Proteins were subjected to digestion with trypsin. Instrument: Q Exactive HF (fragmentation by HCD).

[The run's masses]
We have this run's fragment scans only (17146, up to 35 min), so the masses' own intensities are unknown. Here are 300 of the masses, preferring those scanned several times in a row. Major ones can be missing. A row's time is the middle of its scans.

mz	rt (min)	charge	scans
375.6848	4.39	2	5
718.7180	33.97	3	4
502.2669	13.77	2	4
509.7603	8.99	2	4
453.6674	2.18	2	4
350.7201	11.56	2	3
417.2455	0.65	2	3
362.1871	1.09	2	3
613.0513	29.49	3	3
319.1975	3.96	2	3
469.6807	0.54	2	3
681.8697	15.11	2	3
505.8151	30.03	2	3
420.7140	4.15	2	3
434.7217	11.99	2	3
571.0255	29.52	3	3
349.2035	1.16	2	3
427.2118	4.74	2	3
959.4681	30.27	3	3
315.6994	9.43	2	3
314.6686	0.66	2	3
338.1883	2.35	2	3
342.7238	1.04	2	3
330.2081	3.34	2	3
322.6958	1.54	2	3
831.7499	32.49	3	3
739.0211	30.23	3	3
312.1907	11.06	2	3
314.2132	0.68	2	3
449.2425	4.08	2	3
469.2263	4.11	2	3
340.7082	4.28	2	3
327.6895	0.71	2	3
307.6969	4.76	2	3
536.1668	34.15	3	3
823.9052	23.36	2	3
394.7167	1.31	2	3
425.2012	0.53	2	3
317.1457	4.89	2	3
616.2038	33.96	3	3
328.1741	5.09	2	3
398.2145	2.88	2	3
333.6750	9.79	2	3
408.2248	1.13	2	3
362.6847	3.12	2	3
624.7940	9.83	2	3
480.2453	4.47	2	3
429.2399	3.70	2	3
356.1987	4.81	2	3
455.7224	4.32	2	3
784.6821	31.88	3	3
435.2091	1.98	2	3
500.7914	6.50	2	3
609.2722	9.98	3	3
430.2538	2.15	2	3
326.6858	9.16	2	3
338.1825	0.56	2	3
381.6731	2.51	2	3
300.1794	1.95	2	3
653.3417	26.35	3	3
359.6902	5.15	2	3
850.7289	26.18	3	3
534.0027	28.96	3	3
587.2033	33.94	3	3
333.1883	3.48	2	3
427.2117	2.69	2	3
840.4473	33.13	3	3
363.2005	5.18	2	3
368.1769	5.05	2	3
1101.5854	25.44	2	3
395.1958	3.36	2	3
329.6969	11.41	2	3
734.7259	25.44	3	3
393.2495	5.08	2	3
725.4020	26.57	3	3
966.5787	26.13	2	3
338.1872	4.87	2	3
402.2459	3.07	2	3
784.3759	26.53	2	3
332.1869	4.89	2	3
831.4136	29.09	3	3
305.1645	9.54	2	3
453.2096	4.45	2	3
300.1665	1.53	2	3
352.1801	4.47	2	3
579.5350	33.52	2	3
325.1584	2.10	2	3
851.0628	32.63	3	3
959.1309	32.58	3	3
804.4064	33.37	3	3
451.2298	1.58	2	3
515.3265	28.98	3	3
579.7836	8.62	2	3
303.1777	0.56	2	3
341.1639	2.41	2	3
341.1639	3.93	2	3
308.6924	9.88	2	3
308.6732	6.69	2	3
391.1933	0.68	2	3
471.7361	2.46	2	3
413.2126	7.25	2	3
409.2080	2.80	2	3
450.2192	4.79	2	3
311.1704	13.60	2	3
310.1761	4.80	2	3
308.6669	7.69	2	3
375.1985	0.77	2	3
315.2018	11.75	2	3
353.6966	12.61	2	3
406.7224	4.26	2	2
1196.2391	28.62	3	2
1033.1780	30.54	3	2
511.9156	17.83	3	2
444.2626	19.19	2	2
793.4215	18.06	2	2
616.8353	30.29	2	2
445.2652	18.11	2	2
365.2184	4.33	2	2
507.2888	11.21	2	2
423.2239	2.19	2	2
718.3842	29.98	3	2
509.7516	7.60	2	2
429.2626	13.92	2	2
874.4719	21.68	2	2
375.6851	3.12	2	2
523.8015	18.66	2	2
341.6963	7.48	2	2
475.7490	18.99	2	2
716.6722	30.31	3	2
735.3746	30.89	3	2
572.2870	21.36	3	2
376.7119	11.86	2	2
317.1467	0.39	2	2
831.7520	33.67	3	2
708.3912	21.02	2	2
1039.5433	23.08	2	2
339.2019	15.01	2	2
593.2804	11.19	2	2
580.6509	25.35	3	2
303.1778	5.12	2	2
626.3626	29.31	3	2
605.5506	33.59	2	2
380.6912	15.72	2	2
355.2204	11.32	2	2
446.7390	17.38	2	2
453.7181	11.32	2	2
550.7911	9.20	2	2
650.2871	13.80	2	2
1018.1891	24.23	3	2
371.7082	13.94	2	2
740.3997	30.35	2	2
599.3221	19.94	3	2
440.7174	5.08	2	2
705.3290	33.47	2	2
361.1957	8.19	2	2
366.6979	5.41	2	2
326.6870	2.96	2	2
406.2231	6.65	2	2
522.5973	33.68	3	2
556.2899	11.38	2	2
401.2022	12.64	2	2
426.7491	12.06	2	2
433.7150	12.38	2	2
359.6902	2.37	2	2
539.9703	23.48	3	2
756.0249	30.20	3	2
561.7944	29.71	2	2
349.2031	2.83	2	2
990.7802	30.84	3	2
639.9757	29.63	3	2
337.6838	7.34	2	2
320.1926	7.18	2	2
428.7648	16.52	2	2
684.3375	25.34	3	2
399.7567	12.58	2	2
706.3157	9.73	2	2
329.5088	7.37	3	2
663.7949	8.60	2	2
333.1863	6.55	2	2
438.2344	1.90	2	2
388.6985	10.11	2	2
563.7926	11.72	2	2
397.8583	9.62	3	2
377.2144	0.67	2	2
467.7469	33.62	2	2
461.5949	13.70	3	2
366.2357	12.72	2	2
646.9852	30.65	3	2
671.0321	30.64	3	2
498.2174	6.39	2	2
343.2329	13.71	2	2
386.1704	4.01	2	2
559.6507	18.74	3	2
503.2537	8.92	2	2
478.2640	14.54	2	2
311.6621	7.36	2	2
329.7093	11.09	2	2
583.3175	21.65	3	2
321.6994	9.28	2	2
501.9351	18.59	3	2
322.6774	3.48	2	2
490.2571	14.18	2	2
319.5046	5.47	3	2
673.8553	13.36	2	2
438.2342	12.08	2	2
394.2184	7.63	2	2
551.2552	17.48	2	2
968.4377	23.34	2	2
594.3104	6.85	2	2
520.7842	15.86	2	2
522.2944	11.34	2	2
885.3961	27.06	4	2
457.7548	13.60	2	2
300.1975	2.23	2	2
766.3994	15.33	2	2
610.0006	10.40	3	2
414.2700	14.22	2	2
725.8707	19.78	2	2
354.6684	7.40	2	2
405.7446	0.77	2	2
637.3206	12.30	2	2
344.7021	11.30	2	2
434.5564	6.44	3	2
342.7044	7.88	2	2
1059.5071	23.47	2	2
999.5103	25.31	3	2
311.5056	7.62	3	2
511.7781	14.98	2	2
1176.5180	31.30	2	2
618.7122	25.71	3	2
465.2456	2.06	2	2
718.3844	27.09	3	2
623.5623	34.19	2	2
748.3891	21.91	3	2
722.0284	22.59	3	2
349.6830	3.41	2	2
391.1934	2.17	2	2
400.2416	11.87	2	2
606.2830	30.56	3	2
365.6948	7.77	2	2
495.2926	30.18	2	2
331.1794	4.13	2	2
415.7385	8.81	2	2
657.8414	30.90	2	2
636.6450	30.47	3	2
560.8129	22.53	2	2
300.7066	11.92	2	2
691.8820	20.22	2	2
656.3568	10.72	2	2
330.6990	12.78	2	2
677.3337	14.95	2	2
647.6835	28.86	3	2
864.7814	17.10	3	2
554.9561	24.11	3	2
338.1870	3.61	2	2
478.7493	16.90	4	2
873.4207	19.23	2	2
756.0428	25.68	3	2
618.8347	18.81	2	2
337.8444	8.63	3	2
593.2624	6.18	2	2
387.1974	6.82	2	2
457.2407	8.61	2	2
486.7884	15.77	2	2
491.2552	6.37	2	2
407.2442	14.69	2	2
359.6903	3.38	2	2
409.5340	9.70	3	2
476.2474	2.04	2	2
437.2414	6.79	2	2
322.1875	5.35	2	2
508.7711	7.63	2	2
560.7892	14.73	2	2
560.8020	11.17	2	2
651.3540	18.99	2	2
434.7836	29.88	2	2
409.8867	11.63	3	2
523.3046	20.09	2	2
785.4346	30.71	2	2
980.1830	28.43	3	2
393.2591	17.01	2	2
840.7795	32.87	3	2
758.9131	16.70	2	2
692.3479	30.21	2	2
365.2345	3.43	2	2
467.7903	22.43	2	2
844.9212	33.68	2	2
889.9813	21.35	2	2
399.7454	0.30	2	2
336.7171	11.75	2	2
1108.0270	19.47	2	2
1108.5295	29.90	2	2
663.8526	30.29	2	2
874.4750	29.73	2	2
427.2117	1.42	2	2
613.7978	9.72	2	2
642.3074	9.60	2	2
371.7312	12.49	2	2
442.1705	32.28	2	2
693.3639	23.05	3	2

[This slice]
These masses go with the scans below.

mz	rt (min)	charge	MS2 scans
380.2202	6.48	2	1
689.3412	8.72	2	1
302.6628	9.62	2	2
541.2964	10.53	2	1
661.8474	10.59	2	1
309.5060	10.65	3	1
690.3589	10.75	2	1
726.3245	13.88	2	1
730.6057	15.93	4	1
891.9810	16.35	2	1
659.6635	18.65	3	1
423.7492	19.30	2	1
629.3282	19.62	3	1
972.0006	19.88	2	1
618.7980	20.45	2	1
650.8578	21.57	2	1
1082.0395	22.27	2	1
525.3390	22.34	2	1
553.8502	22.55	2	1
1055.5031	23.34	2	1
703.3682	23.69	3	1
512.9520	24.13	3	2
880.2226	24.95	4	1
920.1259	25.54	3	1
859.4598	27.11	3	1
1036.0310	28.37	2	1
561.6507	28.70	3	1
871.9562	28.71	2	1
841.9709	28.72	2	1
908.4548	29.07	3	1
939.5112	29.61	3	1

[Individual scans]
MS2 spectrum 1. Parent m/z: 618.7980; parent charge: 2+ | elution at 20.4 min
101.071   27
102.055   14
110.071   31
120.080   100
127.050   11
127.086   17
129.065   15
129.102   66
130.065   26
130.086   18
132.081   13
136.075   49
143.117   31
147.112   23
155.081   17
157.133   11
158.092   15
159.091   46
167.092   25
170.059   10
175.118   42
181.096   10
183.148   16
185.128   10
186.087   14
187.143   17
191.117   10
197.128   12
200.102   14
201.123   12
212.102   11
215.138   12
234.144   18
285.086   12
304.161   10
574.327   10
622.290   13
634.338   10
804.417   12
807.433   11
Annotated peaks:
147.112 → y1 +K
234.144 → y2 +S
634.338 → y6
129.102 → y1-H2O
130.086 → y1-NH3
102.055 → immonium E
159.091 → immonium W
ID: WDGMLASLESK
Confidence in the match: 0.90

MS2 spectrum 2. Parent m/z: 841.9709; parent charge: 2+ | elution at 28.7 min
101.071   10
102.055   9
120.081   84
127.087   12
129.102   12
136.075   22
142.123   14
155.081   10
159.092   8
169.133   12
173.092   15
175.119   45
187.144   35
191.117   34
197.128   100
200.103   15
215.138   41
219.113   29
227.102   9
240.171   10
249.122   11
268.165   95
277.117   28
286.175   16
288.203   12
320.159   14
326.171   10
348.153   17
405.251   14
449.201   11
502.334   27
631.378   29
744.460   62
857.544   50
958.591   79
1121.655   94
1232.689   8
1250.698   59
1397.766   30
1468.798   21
Annotated peaks:
175.119 → y1 +R
288.203 → y2 +I
502.334 → y4 +TL
631.378 → y5 +E
744.460 → y6 +I
857.544 → y7 +I
958.591 → y8 +T
1121.655 → y9 +Y
1250.698 → y10 +E
1397.766 → y11 +F
1468.798 → y12 +A
215.138 → b2 +LT
286.175 → b3 +A
1232.689 → y10-H2O
197.128 → b2-H2O
268.165 → b3-H2O
187.144 → a2
155.081 → TA-H2O internal
173.092 → TA internal
191.117 → AF-CO internal
219.113 → AF internal
249.122 → FE-CO internal
277.117 → FE internal
320.159 → TAF internal
348.153 → AFE internal
449.201 → TAFE internal
102.055 → immonium E
120.081 → immonium F
136.075 → immonium Y
ID: LTAFEYTIIETLIR
Confidence in the match: 0.99

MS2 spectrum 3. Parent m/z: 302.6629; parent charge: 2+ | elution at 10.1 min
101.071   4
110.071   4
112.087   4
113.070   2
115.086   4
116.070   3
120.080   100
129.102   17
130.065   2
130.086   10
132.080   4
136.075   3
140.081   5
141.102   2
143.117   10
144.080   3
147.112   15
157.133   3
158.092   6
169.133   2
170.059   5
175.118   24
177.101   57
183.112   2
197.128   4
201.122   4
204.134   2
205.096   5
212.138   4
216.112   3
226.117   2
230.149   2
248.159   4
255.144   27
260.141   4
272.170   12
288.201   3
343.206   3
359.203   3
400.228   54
Annotated peaks: nothing assigned
ID: unknown

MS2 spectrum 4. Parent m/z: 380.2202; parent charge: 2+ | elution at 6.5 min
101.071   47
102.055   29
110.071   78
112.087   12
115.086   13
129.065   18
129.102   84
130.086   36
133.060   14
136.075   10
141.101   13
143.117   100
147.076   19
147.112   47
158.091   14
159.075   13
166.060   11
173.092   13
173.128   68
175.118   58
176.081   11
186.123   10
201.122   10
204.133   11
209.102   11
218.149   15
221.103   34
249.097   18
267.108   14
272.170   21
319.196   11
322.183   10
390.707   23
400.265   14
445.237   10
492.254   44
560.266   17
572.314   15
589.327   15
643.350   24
Annotated peaks:
147.112 → y1 +K
218.149 → y2 +A
129.102 → y1-H2O
130.086 → y1-NH3
201.122 → y2-NH3
101.071 → a1
ID: QTAAVAAK
Confidence in the match: 0.65
Could also be: none of these 0.35

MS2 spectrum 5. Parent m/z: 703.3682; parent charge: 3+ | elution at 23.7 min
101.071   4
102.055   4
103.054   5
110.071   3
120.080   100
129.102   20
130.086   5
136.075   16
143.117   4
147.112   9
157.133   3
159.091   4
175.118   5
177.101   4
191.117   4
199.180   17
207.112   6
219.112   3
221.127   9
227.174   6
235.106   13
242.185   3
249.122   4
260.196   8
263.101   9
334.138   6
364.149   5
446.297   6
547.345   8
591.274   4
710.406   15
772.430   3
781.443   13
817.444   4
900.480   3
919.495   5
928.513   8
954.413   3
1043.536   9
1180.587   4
Annotated peaks:
147.112 → y1 +K
260.196 → y2 +L
446.297 → y4 +SV
547.345 → y5 +T
710.406 → y6 +Y
781.443 → y7 +A
928.513 → y8 +F
1043.536 → y9 +D
227.174 → b2 +LL
817.444 → b7
1180.587 → b10 +TFD
129.102 → y1-H2O
130.086 → y1-NH3
242.185 → y2-H2O
900.480 → b8-H2O
199.180 → a2
191.117 → FA-CO internal
207.112 → AY-CO internal
219.112 → FA internal
221.127 → FT-CO internal
235.106 → AY internal
249.122 → FT internal
263.101 → FD internal
334.138 → EGF internal
364.149 → TFD internal
102.055 → immonium E
120.080 → immonium F
136.075 → immonium Y
ID: LLKEEGFTFDFAYTSVLK
Confidence in the match: 0.99

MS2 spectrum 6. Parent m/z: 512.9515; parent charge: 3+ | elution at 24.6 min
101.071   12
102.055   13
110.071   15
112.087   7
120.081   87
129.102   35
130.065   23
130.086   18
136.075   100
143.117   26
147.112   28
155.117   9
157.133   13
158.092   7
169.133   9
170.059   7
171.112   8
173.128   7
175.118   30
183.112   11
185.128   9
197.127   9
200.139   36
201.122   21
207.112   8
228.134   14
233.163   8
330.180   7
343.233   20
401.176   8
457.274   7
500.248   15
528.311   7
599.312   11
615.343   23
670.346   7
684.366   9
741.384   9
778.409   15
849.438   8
Annotated peaks:
147.112 → y1 +K
343.233 → y3 +PV
457.274 → y4 +N
528.311 → y5 +A
615.343 → y6 +S
778.409 → y7 +Y
849.438 → y8 +A
228.134 → b2 +NL
129.102 → y1-H2O
130.086 → y1-NH3
200.139 → a2
157.133 → LA-CO internal
169.133 → PV-CO internal
173.128 → VT-CO internal
183.112 → VT-H2O internal
185.128 → LA internal
197.127 → PV internal
201.122 → VT internal
120.081 → immonium F
136.075 → immonium Y
ID: NLVTFLAYSANPVK
Confidence in the match: 0.99

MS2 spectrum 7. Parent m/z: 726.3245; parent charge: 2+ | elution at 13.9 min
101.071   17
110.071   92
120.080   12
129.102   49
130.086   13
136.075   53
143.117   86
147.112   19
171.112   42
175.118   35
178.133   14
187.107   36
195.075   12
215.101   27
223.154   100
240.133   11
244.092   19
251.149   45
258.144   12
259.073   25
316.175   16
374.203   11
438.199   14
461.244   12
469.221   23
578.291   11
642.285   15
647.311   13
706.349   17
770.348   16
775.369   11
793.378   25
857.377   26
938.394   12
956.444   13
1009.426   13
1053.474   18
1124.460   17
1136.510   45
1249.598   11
Annotated peaks:
147.112 → y1 +K
438.199 → y4 +SGM[+15.9949]
642.285 → y6 +GF
770.348 → y8 +GA
857.377 → y9 +S
171.112 → b2 +GI
258.144 → b3 +S
129.102 → y1-H2O
130.086 → y1-NH3
374.203 → y4-CH4SO
578.291 → y6-CH4SO
706.349 → y8-CH4SO
793.378 → y9-CH4SO
956.444 → y10-CH4SO
240.133 → b3-H2O
143.117 → a2
120.080 → immonium F
136.075 → immonium Y
ID: GISSSYSGAGFSGM[+15.9949]K
Confidence in the match: 0.99

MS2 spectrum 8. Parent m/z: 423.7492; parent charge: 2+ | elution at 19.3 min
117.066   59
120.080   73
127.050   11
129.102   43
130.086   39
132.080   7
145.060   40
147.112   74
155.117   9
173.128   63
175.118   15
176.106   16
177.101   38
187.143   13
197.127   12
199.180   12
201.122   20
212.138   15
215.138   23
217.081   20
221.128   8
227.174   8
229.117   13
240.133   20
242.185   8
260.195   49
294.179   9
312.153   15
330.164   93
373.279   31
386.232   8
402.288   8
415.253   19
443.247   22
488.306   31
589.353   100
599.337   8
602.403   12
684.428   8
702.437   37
Annotated peaks:
147.112 → y1 +K
260.195 → y2 +L
373.279 → y3 +L
488.306 → y4 +D
589.353 → y5 +T
702.437 → y6 +L
145.060 → b2 +GS
129.102 → y1-H2O
130.086 → y1-NH3
242.185 → y2-H2O
684.428 → y6-H2O
386.232 → y7-H2O^2
127.050 → b2-H2O
240.133 → b3-H2O
117.066 → a2
173.128 → SL-CO internal
187.143 → LT-CO internal
197.127 → LT-H2O internal
199.180 → LL-CO internal
201.122 → SL internal
215.138 → LT internal
217.081 → TD internal
227.174 → LL internal
229.117 → DL internal
312.153 → LTD-H2O internal
330.164 → LTD internal
443.247 → LTDL internal
ID: GSLTDLLK
Confidence in the match: 0.99

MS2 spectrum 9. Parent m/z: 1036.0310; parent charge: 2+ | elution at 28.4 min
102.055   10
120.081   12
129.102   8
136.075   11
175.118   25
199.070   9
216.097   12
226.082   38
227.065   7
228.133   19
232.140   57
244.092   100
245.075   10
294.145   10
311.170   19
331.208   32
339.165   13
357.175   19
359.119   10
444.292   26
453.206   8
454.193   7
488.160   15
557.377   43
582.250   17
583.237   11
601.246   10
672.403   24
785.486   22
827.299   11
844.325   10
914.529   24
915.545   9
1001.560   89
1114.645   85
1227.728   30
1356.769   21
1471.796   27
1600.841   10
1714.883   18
Annotated peaks:
175.118 → y1 +R
232.140 → y2 +G
331.208 → y3 +V
444.292 → y4 +L
557.377 → y5 +L
672.403 → y6 +D
785.486 → y7 +I
914.529 → y8 +E
1001.560 → y9 +S
1114.645 → y10 +L
1227.728 → y11 +I
1356.769 → y12 +E
1471.796 → y13 +D
1600.841 → y14 +E
1714.883 → y15 +N
244.092 → b2 +EN
357.175 → b3 +I
844.325 → b7
226.082 → b2-H2O
227.065 → b2-NH3
339.165 → b3-H2O
453.206 → b4-H2O
454.193 → b4-NH3
582.250 → b5-H2O
583.237 → b5-NH3
827.299 → b7-NH3
102.055 → a1
216.097 → a2
228.133 → NI internal
245.075 → ED internal
359.119 → NED internal
488.160 → NEDE internal
ID: ENINEDEILSEIDLLVGR
Confidence in the match: 0.99

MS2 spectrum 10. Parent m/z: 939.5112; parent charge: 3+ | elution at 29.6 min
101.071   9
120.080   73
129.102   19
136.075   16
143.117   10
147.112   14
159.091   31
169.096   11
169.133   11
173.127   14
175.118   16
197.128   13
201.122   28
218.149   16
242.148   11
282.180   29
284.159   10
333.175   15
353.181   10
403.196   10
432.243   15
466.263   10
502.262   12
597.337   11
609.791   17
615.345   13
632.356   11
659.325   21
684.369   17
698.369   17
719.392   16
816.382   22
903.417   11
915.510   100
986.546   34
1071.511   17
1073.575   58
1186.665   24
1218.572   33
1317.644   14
Annotated peaks:
147.112 → y1 +K
218.149 → y2 +A
333.175 → y3 +D
432.243 → y4 +V
632.356 → y6 +SI
719.392 → y7 +S
915.510 → y9 +PV
986.546 → y10 +A
1073.575 → y11 +S
1186.665 → y12 +L
201.122 → b2 +IS
816.382 → b7
903.417 → b8 +S
1071.511 → b10 +PA
1218.572 → b11 +F
1317.644 → b12 +V
129.102 → y1-H2O
173.127 → a2
169.096 → PA internal
169.133 → PV-CO internal
197.128 → PV internal
284.159 → VSP internal
403.196 → SPAF internal
615.345 → PAFVLS internal
120.080 → immonium F
159.091 → immonium W
ID: ISWSENVSPAFVLSLLSAPVSSIVDAK
Confidence in the match: 0.90

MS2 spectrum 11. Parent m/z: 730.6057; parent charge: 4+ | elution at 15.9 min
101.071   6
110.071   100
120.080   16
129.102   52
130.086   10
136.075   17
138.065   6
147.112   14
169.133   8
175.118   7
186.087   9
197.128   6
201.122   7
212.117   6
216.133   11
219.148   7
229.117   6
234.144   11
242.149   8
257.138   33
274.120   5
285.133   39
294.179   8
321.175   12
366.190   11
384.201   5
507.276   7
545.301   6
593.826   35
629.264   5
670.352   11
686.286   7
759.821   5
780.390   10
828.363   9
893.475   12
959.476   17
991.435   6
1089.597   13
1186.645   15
Annotated peaks:
147.112 → y1 +K
234.144 → y2 +S
321.175 → y3 +S
507.276 → y5 +SV
780.390 → y7 +C[+57.0215]L
893.475 → y8 +I
1089.597 → y10 +PV
545.301 → y10^2
1186.645 → y11 +P
593.826 → y11^2
285.133 → b2 +HF
384.201 → b3 +V
828.363 → b7
629.264 → b10^2 +YHE
686.286 → b11^2 +N
759.821 → b12^2 +F
129.102 → y1-H2O
130.086 → y1-NH3
216.133 → y2-H2O
366.190 → b3-H2O
257.138 → a2
169.133 → PV-CO internal
197.128 → PV internal
201.122 → LS internal
274.120 → IC[+57.0215] internal
294.179 → PPV internal
670.352 → PVIC[+57.0215]LS internal
110.071 → immonium H
120.080 → immonium F
136.075 → immonium Y
ID: HFVNSNEYHENFSKPPVIC[+57.0215]LSVSSK
Confidence in the match: 0.99

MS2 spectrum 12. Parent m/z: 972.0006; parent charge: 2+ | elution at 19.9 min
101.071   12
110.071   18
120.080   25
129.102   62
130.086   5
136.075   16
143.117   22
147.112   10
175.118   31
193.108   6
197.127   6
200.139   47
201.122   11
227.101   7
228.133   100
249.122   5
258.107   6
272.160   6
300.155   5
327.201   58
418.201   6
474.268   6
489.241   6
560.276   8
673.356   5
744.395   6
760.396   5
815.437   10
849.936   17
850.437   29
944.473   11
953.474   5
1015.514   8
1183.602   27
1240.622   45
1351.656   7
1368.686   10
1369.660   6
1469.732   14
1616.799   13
Annotated peaks:
175.118 → y1 +R
418.201 → y4 +GAD
489.241 → y5 +A
560.276 → y6 +A
673.356 → y7 +L
744.395 → y8 +A
815.437 → y9 +A
944.473 → y10 +E
1015.514 → y11 +A
1183.602 → y13 +PA
1240.622 → y14 +G
1368.686 → y15 +Q
1469.732 → y16 +T
1616.799 → y17 +F
228.133 → b2 +[+57.0215]-VA
327.201 → b3 +V
474.268 → b4 +F
760.396 → b7 +TQG
1351.656 → y15-NH3
129.102 → a1
200.139 → a2
249.122 → FT internal
101.071 → immonium Q
120.080 → immonium F
ID: [+57.0215]-VAVFTQGPAAEAALAAGADR
Confidence in the match: 0.75
Could also be: none of these 0.25

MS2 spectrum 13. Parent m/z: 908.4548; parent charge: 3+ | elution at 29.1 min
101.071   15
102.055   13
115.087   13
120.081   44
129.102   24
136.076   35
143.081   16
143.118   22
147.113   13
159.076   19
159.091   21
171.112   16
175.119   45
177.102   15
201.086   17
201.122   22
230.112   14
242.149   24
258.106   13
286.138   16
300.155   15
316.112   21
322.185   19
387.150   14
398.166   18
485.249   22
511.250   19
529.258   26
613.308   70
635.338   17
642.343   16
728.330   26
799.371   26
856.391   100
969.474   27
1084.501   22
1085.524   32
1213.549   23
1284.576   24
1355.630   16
Annotated peaks:
175.119 → y1 +R
322.185 → y2 +F
485.249 → y3 +Y
613.308 → y5 +GA
728.330 → y6 +D
799.371 → y7 +A
856.391 → y8 +G
969.474 → y9 +L
1084.501 → y10 +D
1213.549 → y11 +E
1284.576 → y12 +A
1355.630 → y13 +A
159.076 → b2 +SA
230.112 → b3 +A
529.258 → b6 +DAL
642.343 → b7 +L
398.166 → b5-H2O
511.250 → b6-H2O
115.087 → AA-CO internal
143.081 → AA internal
143.118 → AV-CO internal
171.112 → AV internal
201.086 → AE internal
201.122 → SI internal
242.149 → LQ internal
258.106 → AAD internal
286.138 → DLG internal
300.155 → DAL internal
316.112 → AED internal
387.150 → AAED internal
101.071 → immonium Q
102.055 → immonium E
120.081 → immonium F
136.076 → immonium Y
ID: SAADALLQSIDLAVAAEDLGADGAYFR
Confidence in the match: 0.99

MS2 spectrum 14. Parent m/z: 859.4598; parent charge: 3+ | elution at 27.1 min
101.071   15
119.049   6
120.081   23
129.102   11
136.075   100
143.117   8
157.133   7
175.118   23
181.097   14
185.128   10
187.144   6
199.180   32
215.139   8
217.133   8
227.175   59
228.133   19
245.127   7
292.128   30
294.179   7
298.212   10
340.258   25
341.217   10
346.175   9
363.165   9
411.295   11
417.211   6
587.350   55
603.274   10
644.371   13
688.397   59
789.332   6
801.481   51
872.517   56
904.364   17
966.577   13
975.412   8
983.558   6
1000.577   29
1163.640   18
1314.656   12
Annotated peaks:
175.118 → y1 +R
587.350 → y5
294.179 → y5^2
688.397 → y6 +T
801.481 → y7 +I
872.517 → y8 +A
1000.577 → y9 +Q
1163.640 → y10 +Y
227.175 → b2 +LL
340.258 → b3 +I
411.295 → b4 +A
1314.656 → b13
983.558 → y9-NH3
199.180 → a2
157.133 → IA-CO internal
185.128 → IA internal
187.144 → IT-CO internal
215.139 → IT internal
217.133 → PF-CO internal
245.127 → PF internal
292.128 → YQ internal
298.212 → LIA internal
346.175 → PFT internal
363.165 → YQA internal
417.211 → APFT internal
603.274 → PFTAAD internal
101.071 → immonium Q
120.081 → immonium F
136.075 → immonium Y
ID: LLIAPFTAADADDVYQAITPTLTR
Confidence in the match: 0.90

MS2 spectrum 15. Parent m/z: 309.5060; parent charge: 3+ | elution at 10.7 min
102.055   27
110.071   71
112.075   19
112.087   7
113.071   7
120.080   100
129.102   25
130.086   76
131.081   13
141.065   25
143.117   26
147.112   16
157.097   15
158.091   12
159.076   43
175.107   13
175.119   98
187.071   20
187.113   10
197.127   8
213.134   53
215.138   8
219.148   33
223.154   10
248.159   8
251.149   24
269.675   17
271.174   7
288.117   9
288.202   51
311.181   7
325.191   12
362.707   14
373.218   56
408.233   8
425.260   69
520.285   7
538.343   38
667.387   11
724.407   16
Annotated peaks:
175.119 → y1 +R
288.202 → y2 +L
425.260 → y3 +H
213.134 → y3^2
538.343 → y4 +I
269.675 → y4^2
667.387 → y5 +E
724.407 → y6 +G
362.707 → y6^2
158.091 → y1-NH3
271.174 → y2-NH3
408.233 → y3-NH3
325.191 → y5-H2O^2
175.107 → a2
131.081 → TG-CO internal
141.065 → TG-H2O internal
159.076 → TG internal
187.071 → GE internal
223.154 → IH-CO internal
251.149 → IH internal
288.117 → TGE internal
102.055 → immonium E
110.071 → immonium H
112.087 → immonium R-NH3
ID: TTGEIHLR
Confidence in the match: 0.99

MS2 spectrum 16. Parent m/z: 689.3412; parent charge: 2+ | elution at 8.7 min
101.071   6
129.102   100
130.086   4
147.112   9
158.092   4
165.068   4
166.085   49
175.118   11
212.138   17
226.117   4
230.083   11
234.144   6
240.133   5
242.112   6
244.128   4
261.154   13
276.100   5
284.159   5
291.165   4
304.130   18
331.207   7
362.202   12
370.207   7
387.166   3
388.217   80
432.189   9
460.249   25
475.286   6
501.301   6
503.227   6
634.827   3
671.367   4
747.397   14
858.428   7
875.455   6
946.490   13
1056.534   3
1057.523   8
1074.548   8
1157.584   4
Annotated peaks:
147.112 → y1 +K
261.154 → y2 +N
362.202 → y3 +T
475.286 → y4 +L
747.397 → y7 +GSQ
875.455 → y8 +Q
946.490 → y9 +A
1074.548 → y10 +Q
304.130 → b2 +[+57.0215]-VM[+15.9949]
432.189 → b3 +Q
503.227 → b4 +A
130.086 → y1-NH3
244.128 → y2-NH3
858.428 → y8-NH3
1056.534 → y10-H2O
1057.523 → y10-NH3
1157.584 → y11-CH4SO
240.133 → b2-CH4SO
129.102 → a1
276.100 → M[+15.9949]Q internal
101.071 → immonium Q
ID: [+57.0215]-VM[+15.9949]QAQGSQLTNK
Confidence in the match: 0.85
Could also be: none of these 0.15

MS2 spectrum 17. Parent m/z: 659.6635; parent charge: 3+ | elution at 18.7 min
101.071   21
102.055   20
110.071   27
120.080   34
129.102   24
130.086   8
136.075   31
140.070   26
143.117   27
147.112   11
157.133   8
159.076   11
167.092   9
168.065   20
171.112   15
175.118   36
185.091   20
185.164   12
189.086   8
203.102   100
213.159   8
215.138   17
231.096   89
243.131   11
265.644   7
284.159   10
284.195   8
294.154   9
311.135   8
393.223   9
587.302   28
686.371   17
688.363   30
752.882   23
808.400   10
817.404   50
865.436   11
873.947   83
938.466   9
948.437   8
Annotated peaks:
175.118 → y1 +R
393.223 → y3 +FA
265.644 → y4^2 +H
587.302 → y5 +G
294.154 → y5^2
686.371 → y6 +V
688.363 → y11^2
752.882 → y12^2 +E
817.404 → y13^2 +E
873.947 → y14^2 +L
938.466 → y15^2 +E
231.096 → b2 +TE
808.400 → y13-H2O^2
865.436 → y14-NH3^2
203.102 → a2
185.164 → LV-CO internal
213.159 → LV internal
215.138 → EL-CO internal
243.131 → EL internal
101.071 → immonium Q
102.055 → immonium E
110.071 → immonium H
120.080 → immonium F
136.075 → immonium Y
ID: TELEEYRQELVGHFAR
Confidence in the match: 0.99

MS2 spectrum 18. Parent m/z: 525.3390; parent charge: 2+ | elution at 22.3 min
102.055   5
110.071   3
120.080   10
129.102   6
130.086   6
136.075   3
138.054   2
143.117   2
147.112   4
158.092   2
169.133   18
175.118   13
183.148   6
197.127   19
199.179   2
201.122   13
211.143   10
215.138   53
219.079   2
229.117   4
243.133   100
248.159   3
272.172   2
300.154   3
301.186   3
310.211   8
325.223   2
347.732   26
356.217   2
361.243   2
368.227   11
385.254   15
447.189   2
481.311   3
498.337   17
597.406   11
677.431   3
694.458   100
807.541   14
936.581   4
Annotated peaks:
175.118 → y1 +R
385.254 → y3 +PL
498.337 → y4 +L
597.406 → y5 +V
694.458 → y6 +P
347.732 → y6^2
807.541 → y7 +I
936.581 → y8 +E
243.133 → b2 +IE
356.217 → b3 +I
158.092 → y1-NH3
368.227 → y3-NH3
481.311 → y4-NH3
677.431 → y6-NH3
215.138 → a2
169.133 → PV-CO internal
183.148 → IP-CO internal
197.127 → PV internal
211.143 → IP internal
310.211 → IPV internal
102.055 → immonium E
ID: IEIPVLPLR
Confidence in the match: 0.99

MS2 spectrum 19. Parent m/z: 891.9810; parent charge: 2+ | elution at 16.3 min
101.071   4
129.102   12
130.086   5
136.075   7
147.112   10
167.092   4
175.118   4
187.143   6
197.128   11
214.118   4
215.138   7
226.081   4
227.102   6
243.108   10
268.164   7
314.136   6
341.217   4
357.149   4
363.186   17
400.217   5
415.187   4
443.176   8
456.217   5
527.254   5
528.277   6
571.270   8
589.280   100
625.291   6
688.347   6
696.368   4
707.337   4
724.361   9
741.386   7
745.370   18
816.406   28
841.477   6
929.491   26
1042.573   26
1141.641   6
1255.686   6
Annotated peaks:
147.112 → y1 +K
363.186 → y3 +SE
589.280 → y5 +PE
688.347 → y6 +V
745.370 → y7 +G
816.406 → y8 +A
929.491 → y9 +I
1042.573 → y10 +I
1141.641 → y11 +V
1255.686 → y12 +N
215.138 → b2 +LT
400.217 → b4 +AN
528.277 → b5 +Q
741.386 → b7 +NV
129.102 → y1-H2O
130.086 → y1-NH3
571.270 → y5-H2O
197.128 → b2-H2O
268.164 → b3-H2O
625.291 → b6-NH3
724.361 → b7-NH3
187.143 → a2
214.118 → NV internal
227.102 → PE internal
243.108 → NQ internal
341.217 → IAGV internal
357.149 → NQN internal
443.176 → PESE internal
456.217 → NQNV internal
101.071 → immonium Q
ID: LTANQNVIIAGVPESEK
Confidence in the match: 0.99

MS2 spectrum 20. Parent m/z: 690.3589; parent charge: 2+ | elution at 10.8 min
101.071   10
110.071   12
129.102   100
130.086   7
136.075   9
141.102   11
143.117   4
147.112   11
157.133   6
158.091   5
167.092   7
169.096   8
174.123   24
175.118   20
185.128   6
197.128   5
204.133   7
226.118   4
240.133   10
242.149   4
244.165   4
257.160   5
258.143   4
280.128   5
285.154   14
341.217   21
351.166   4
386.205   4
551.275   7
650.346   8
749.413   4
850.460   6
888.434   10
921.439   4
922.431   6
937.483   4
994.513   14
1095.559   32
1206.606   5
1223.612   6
Annotated peaks:
175.118 → y1 +R
551.275 → y5
650.346 → y6 +V
749.413 → y7 +V
850.460 → y8 +T
937.483 → y9 +S
994.513 → y10 +G
1095.559 → y11 +T
1223.612 → y12 +Q
285.154 → b2 +[+57.0215]-VQ
386.205 → b3 +T
158.091 → y1-NH3
129.102 → a1
257.160 → a2
101.071 → immonium Q
ID: [+57.0215]-VQTGSTVVSTSTR
Confidence in the match: 0.85
Could also be: none of these 0.15

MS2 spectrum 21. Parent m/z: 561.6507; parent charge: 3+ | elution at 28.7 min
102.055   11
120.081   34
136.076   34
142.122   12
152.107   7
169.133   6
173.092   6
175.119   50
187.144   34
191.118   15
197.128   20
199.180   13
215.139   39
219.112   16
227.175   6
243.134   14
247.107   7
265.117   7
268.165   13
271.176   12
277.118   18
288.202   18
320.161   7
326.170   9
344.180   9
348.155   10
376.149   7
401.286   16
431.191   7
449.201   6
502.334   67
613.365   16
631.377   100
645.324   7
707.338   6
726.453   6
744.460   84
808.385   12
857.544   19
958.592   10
Same neutral mass as scan 2, at another charge and at about the same time. Recurring here: that scan's b2, y1, y2, y4, y5, y6, y7 and y8.
Annotated peaks:
175.119 → y1 +R
288.202 → y2 +I
401.286 → y3 +L
502.334 → y4 +T
631.377 → y5 +E
744.460 → y6 +I
857.544 → y7 +I
958.592 → y8 +T
215.139 → b2 +LT
271.176 → y2-NH3
613.365 → y5-H2O
726.453 → y6-H2O
197.128 → b2-H2O
268.165 → b3-H2O
707.338 → b6-H2O
808.385 → b7-H2O
187.144 → a2
173.092 → TA internal
191.118 → AF-CO internal
199.180 → II-CO internal
219.112 → AF internal
227.175 → II internal
243.134 → IE internal
247.107 → YT-H2O internal
265.117 → YT internal
277.118 → FE internal
320.161 → TAF internal
326.170 → IET-H2O internal
344.180 → IET internal
348.155 → AFE internal
449.201 → TAFE internal
102.055 → immonium E
120.081 → immonium F
136.076 → immonium Y
ID: LTAFEYTIIETLIR
Confidence in the match: 0.99

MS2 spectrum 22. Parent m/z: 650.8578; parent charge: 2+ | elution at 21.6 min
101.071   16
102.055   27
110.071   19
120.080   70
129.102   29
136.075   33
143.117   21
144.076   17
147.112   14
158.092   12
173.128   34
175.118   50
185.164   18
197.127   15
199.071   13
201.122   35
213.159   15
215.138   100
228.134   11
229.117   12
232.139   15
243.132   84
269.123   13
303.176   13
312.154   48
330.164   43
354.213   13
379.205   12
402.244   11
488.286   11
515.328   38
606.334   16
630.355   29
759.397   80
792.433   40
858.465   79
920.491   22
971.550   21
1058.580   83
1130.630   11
Annotated peaks: nothing assigned
ID: no reliable match

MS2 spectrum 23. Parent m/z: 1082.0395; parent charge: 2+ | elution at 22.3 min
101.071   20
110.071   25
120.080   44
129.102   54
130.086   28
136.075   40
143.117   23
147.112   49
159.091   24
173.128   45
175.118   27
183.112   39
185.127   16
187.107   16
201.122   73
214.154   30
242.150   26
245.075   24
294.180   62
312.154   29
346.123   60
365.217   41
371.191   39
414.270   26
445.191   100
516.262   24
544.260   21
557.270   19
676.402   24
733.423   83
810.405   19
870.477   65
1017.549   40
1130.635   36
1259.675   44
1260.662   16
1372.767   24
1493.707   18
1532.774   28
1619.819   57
Annotated peaks:
147.112 → y1 +K
294.180 → y2 +F
365.217 → y3 +A
676.402 → y6 +PTL
733.423 → y7 +G
870.477 → y8 +H
1017.549 → y9 +F
1130.635 → y10 +L
1259.675 → y11 +E
1372.767 → y12 +L
1532.774 → y13 +C[+57.0215]
1619.819 → y14 +S
810.405 → y14^2
201.122 → b2 +VT
445.191 → b4 +ED
544.260 → b5 +V
129.102 → y1-H2O
130.086 → y1-NH3
183.112 → b2-H2O
312.154 → b3-H2O
173.128 → a2
516.262 → a5
185.127 → LA internal
187.107 → VS internal
245.075 → ED internal
346.123 → TED internal
110.071 → immonium H
120.080 → immonium F
ID: VTEDVSC[+57.0215]LELFHGPTLAFK
Confidence in the match: 0.99

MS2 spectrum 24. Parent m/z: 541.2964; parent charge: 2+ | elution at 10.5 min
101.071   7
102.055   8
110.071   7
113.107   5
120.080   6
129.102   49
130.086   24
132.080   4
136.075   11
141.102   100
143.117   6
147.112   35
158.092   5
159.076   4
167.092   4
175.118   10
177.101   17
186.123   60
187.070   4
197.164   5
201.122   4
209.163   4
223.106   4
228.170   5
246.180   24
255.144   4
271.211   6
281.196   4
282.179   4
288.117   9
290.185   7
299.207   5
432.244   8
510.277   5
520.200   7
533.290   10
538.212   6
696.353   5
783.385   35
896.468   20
Annotated peaks:
147.112 → y1 +K
246.180 → y2 +V
432.244 → y4 +GE
533.290 → y5 +T
696.353 → y6 +Y
783.385 → y7 +S
896.468 → y8 +L
186.123 → b1 +[+57.0215]-K
299.207 → b2 +L
129.102 → y1-H2O
130.086 → y1-NH3
228.170 → y2-H2O
281.196 → b2-H2O
282.179 → b2-NH3
271.211 → a2
159.076 → TG internal
187.070 → GE internal
201.122 → LS internal
288.117 → TGE internal
102.055 → immonium E
136.075 → immonium Y
ID: [+57.0215]-KLSYTGEVK
Confidence in the match: 0.85
Could also be: K[+57.0215]LSYTGEVK 0.05

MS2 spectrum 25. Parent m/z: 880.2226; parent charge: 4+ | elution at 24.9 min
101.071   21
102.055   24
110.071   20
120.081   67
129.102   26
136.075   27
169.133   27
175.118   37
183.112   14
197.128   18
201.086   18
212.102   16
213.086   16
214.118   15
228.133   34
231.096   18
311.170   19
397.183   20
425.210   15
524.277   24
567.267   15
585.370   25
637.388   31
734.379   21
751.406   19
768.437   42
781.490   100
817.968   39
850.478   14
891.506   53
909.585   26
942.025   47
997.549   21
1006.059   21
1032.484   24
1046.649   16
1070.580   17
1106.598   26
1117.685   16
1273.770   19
Annotated peaks:
175.118 → y1 +R
585.370 → y5
781.490 → y7 +PV
909.585 → y8 +K
1046.649 → y9 +H
1117.685 → y10 +A
1273.770 → y12 +GV
637.388 → y12^2
768.437 → y14^2 +FD
817.968 → y15^2 +V
891.506 → y16^2 +F
942.025 → y17^2 +T
1006.059 → y18^2 +Q
1070.580 → y19^2 +E
228.133 → b3 +GGL
751.406 → b8
997.549 → y18-NH3^2
734.379 → b8-NH3
169.133 → PV-CO internal
197.128 → PV internal
201.086 → EA internal
213.086 → TE-H2O internal
214.118 → VN internal
231.096 → TE internal
311.170 → PVN internal
425.210 → PVNN internal
524.277 → PVNNV internal
101.071 → immonium Q
102.055 → immonium E
110.071 → immonium H
120.081 → immonium F
ID: GGLPVNNVLNVTEAEQTFVFDGVAHKPVPSLLR
Confidence in the match: 0.90

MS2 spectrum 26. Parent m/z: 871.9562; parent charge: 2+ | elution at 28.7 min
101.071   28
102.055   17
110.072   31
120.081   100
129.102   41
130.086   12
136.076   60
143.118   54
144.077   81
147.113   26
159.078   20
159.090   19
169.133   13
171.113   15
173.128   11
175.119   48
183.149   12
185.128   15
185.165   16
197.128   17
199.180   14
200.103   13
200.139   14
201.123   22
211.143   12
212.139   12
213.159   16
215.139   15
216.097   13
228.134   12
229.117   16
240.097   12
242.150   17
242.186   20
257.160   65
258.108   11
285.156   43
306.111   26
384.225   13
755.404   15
Annotated peaks:
147.113 → y1 +K
755.404 → y6
159.078 → b2 +SA
306.111 → b3 +M[+15.9949]
129.102 → y1-H2O
130.086 → y1-NH3
101.071 → immonium Q
102.055 → immonium E
120.081 → immonium F
136.076 → immonium Y
ID: SAM[+15.9949]VLEDLIGQFLYK
Confidence in the match: 0.90

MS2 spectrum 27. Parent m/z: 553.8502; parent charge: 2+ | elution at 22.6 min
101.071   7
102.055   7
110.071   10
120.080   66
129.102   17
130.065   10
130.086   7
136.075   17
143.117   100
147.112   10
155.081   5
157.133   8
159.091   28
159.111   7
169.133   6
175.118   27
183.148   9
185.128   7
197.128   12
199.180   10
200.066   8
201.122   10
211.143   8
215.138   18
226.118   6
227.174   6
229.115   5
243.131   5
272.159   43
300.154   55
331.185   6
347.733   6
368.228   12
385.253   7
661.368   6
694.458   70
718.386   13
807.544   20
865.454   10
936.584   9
Compared with scan 18, this peptide measures about 57.02 Da heavier. Shared peaks include that scan's y1, y3, y6, y6^2, y7 and y8. Shifted by that mass: scan 18's b2 to 300.154.
Annotated peaks:
175.118 → y1 +R
385.253 → y3 +PL
694.458 → y6 +PVL
347.733 → y6^2
807.544 → y7 +I
936.584 → y8 +E
300.154 → b2 +[+57.0215]-IE
368.228 → y3-NH3
143.117 → a1
272.159 → a2
169.133 → PV-CO internal
183.148 → IP-CO internal
197.128 → PV internal
211.143 → IP internal
215.138 → EI-CO internal
243.131 → EI internal
102.055 → immonium E
ID: [+57.0215]-IEIPVLPLR
Confidence in the match: 0.85
Could also be: none of these 0.15

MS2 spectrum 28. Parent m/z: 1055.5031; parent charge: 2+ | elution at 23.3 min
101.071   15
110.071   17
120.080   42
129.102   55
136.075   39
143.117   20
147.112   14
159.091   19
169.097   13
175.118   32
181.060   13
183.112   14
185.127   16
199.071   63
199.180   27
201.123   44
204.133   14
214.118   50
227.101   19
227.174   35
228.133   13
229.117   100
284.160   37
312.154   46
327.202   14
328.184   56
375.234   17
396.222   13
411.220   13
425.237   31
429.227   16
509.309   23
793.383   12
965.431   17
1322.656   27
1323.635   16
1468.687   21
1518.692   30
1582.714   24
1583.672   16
Annotated peaks:
175.118 → y1 +R
375.234 → y3 +LS
793.383 → y7
965.431 → y9 +GD
229.117 → b2 +VE
328.184 → b3 +V
1518.692 → y14-CH4SO
201.123 → a2
136.075 → immonium Y
ID: VEVVTPEDYLGDVM[+15.9949]GDLSR
Confidence in the match: 0.90

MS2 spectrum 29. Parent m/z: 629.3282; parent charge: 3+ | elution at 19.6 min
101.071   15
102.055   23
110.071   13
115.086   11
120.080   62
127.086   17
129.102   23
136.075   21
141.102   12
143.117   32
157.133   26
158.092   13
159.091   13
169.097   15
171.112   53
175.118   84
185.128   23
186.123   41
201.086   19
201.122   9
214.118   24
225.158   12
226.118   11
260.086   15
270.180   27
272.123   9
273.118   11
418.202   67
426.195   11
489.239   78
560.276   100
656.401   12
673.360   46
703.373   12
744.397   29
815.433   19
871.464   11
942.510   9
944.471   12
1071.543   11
Annotated peaks:
175.118 → y1 +R
418.202 → y4 +GAD
489.239 → y5 +A
560.276 → y6 +A
673.360 → y7 +L
744.397 → y8 +A
815.433 → y9 +A
944.471 → y10 +E
171.112 → b2 +VA
270.180 → b3 +V
703.373 → b7
871.464 → b9 +PA
1071.543 → b11 +AE
158.092 → y1-NH3
273.118 → y2-NH3
143.117 → a2
141.102 → PA-CO internal
157.133 → AL-CO internal
169.097 → PA internal
185.128 → AL internal
201.086 → AE internal
226.118 → GPA internal
272.123 → AAE internal
101.071 → immonium Q
102.055 → immonium E
120.080 → immonium F
ID: VAVFTQGPAAEAALAAGADR
Confidence in the match: 0.99

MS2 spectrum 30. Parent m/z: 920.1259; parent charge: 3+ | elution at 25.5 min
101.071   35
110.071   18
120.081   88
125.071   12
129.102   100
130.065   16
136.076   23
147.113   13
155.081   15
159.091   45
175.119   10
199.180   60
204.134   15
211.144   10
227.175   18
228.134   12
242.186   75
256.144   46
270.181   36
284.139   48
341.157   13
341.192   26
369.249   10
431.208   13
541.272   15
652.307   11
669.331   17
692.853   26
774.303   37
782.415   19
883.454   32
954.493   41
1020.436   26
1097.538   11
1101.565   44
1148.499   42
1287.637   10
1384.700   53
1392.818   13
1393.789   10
Annotated peaks:
147.113 → y1 +K
204.134 → y2 +G
341.192 → y3 +H
541.272 → y5 +AE
669.331 → y6 +Q
782.415 → y7 +L
883.454 → y8 +T
954.493 → y9 +A
1101.565 → y10 +F
1287.637 → y11 +W
1384.700 → y12 +P
692.853 → y12^2
227.175 → b2 +II
129.102 → y1-H2O
652.307 → y6-NH3
199.180 → a2
155.081 → PG internal
211.144 → IP internal
228.134 → VQ internal
256.144 → PW-CO internal
284.139 → PW internal
431.208 → PWF internal
101.071 → immonium Q
110.071 → immonium H
120.081 → immonium F
159.091 → immonium W
ID: IIPGWGSSSDFVQPWFATLQAEHGK
Confidence in the match: 0.99

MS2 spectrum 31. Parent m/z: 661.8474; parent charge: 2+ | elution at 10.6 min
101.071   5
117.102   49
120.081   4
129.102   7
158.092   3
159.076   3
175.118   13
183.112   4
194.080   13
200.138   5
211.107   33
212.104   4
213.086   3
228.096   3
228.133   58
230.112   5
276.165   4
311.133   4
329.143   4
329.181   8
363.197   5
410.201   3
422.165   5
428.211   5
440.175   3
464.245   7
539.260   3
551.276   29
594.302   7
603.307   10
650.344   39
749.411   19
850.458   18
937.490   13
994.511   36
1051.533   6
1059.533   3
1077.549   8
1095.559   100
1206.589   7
Compared with scan 20, the neutral mass is about 57.02 Da lighter. Recurring here: that scan's y1, y5, y6, y7, y8, y9, y10 and y11. Moved by the same mass: that scan's b2 to 228.133, b3 to 329.181.
Annotated peaks:
175.118 → y1 +R
276.165 → y2 +T
363.197 → y3 +S
464.245 → y4 +T
551.276 → y5 +S
650.344 → y6 +V
749.411 → y7 +V
850.458 → y8 +T
937.490 → y9 +S
994.511 → y10 +G
1095.559 → y11 +T
228.133 → b2 +VQ
329.181 → b3 +T
158.092 → y1-NH3
1077.549 → y11-H2O
1206.589 → y12-NH3
603.307 → y12-H2O^2
211.107 → b2-NH3
200.138 → a2
159.076 → TG internal
212.104 → QT-H2O internal
230.112 → QT internal
101.071 → immonium Q
ID: VQTGSTVVSTSTR
Confidence in the match: 0.99

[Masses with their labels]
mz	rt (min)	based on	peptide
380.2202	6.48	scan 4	QTAAVAAK (uncertain)
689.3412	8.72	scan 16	[+57.0215]-VM[+15.9949]QAQGSQLTNK
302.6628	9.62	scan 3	unknown
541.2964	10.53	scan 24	[+57.0215]-KLSYTGEVK (site uncertain)
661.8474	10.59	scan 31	VQTGSTVVSTSTR
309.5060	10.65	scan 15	TTGEIHLR
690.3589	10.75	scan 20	[+57.0215]-VQTGSTVVSTSTR
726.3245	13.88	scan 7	GISSSYSGAGFSGM[+15.9949]K
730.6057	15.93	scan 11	HFVNSNEYHENFSKPPVIC[+57.0215]LSVSSK
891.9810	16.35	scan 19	LTANQNVIIAGVPESEK
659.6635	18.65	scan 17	TELEEYRQELVGHFAR
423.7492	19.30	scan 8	GSLTDLLK
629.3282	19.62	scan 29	VAVFTQGPAAEAALAAGADR
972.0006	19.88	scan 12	[+57.0215]-VAVFTQGPAAEAALAAGADR (uncertain)
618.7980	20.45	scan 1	WDGMLASLESK
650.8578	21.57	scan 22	unknown
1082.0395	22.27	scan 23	VTEDVSC[+57.0215]LELFHGPTLAFK
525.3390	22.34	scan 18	IEIPVLPLR
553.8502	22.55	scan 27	[+57.0215]-IEIPVLPLR
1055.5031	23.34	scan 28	VEVVTPEDYLGDVM[+15.9949]GDLSR
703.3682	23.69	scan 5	LLKEEGFTFDFAYTSVLK
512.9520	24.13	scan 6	NLVTFLAYSANPVK
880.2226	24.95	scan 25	GGLPVNNVLNVTEAEQTFVFDGVAHKPVPSLLR
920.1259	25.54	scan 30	IIPGWGSSSDFVQPWFATLQAEHGK
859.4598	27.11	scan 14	LLIAPFTAADADDVYQAITPTLTR
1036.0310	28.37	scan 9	ENINEDEILSEIDLLVGR
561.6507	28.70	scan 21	LTAFEYTIIETLIR
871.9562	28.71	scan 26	SAM[+15.9949]VLEDLIGQFLYK
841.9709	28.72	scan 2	LTAFEYTIIETLIR
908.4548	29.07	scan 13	SAADALLQSIDLAVAAEDLGADGAYFR
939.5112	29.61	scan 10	ISWSENVSPAFVLSLLSAPVSSIVDAK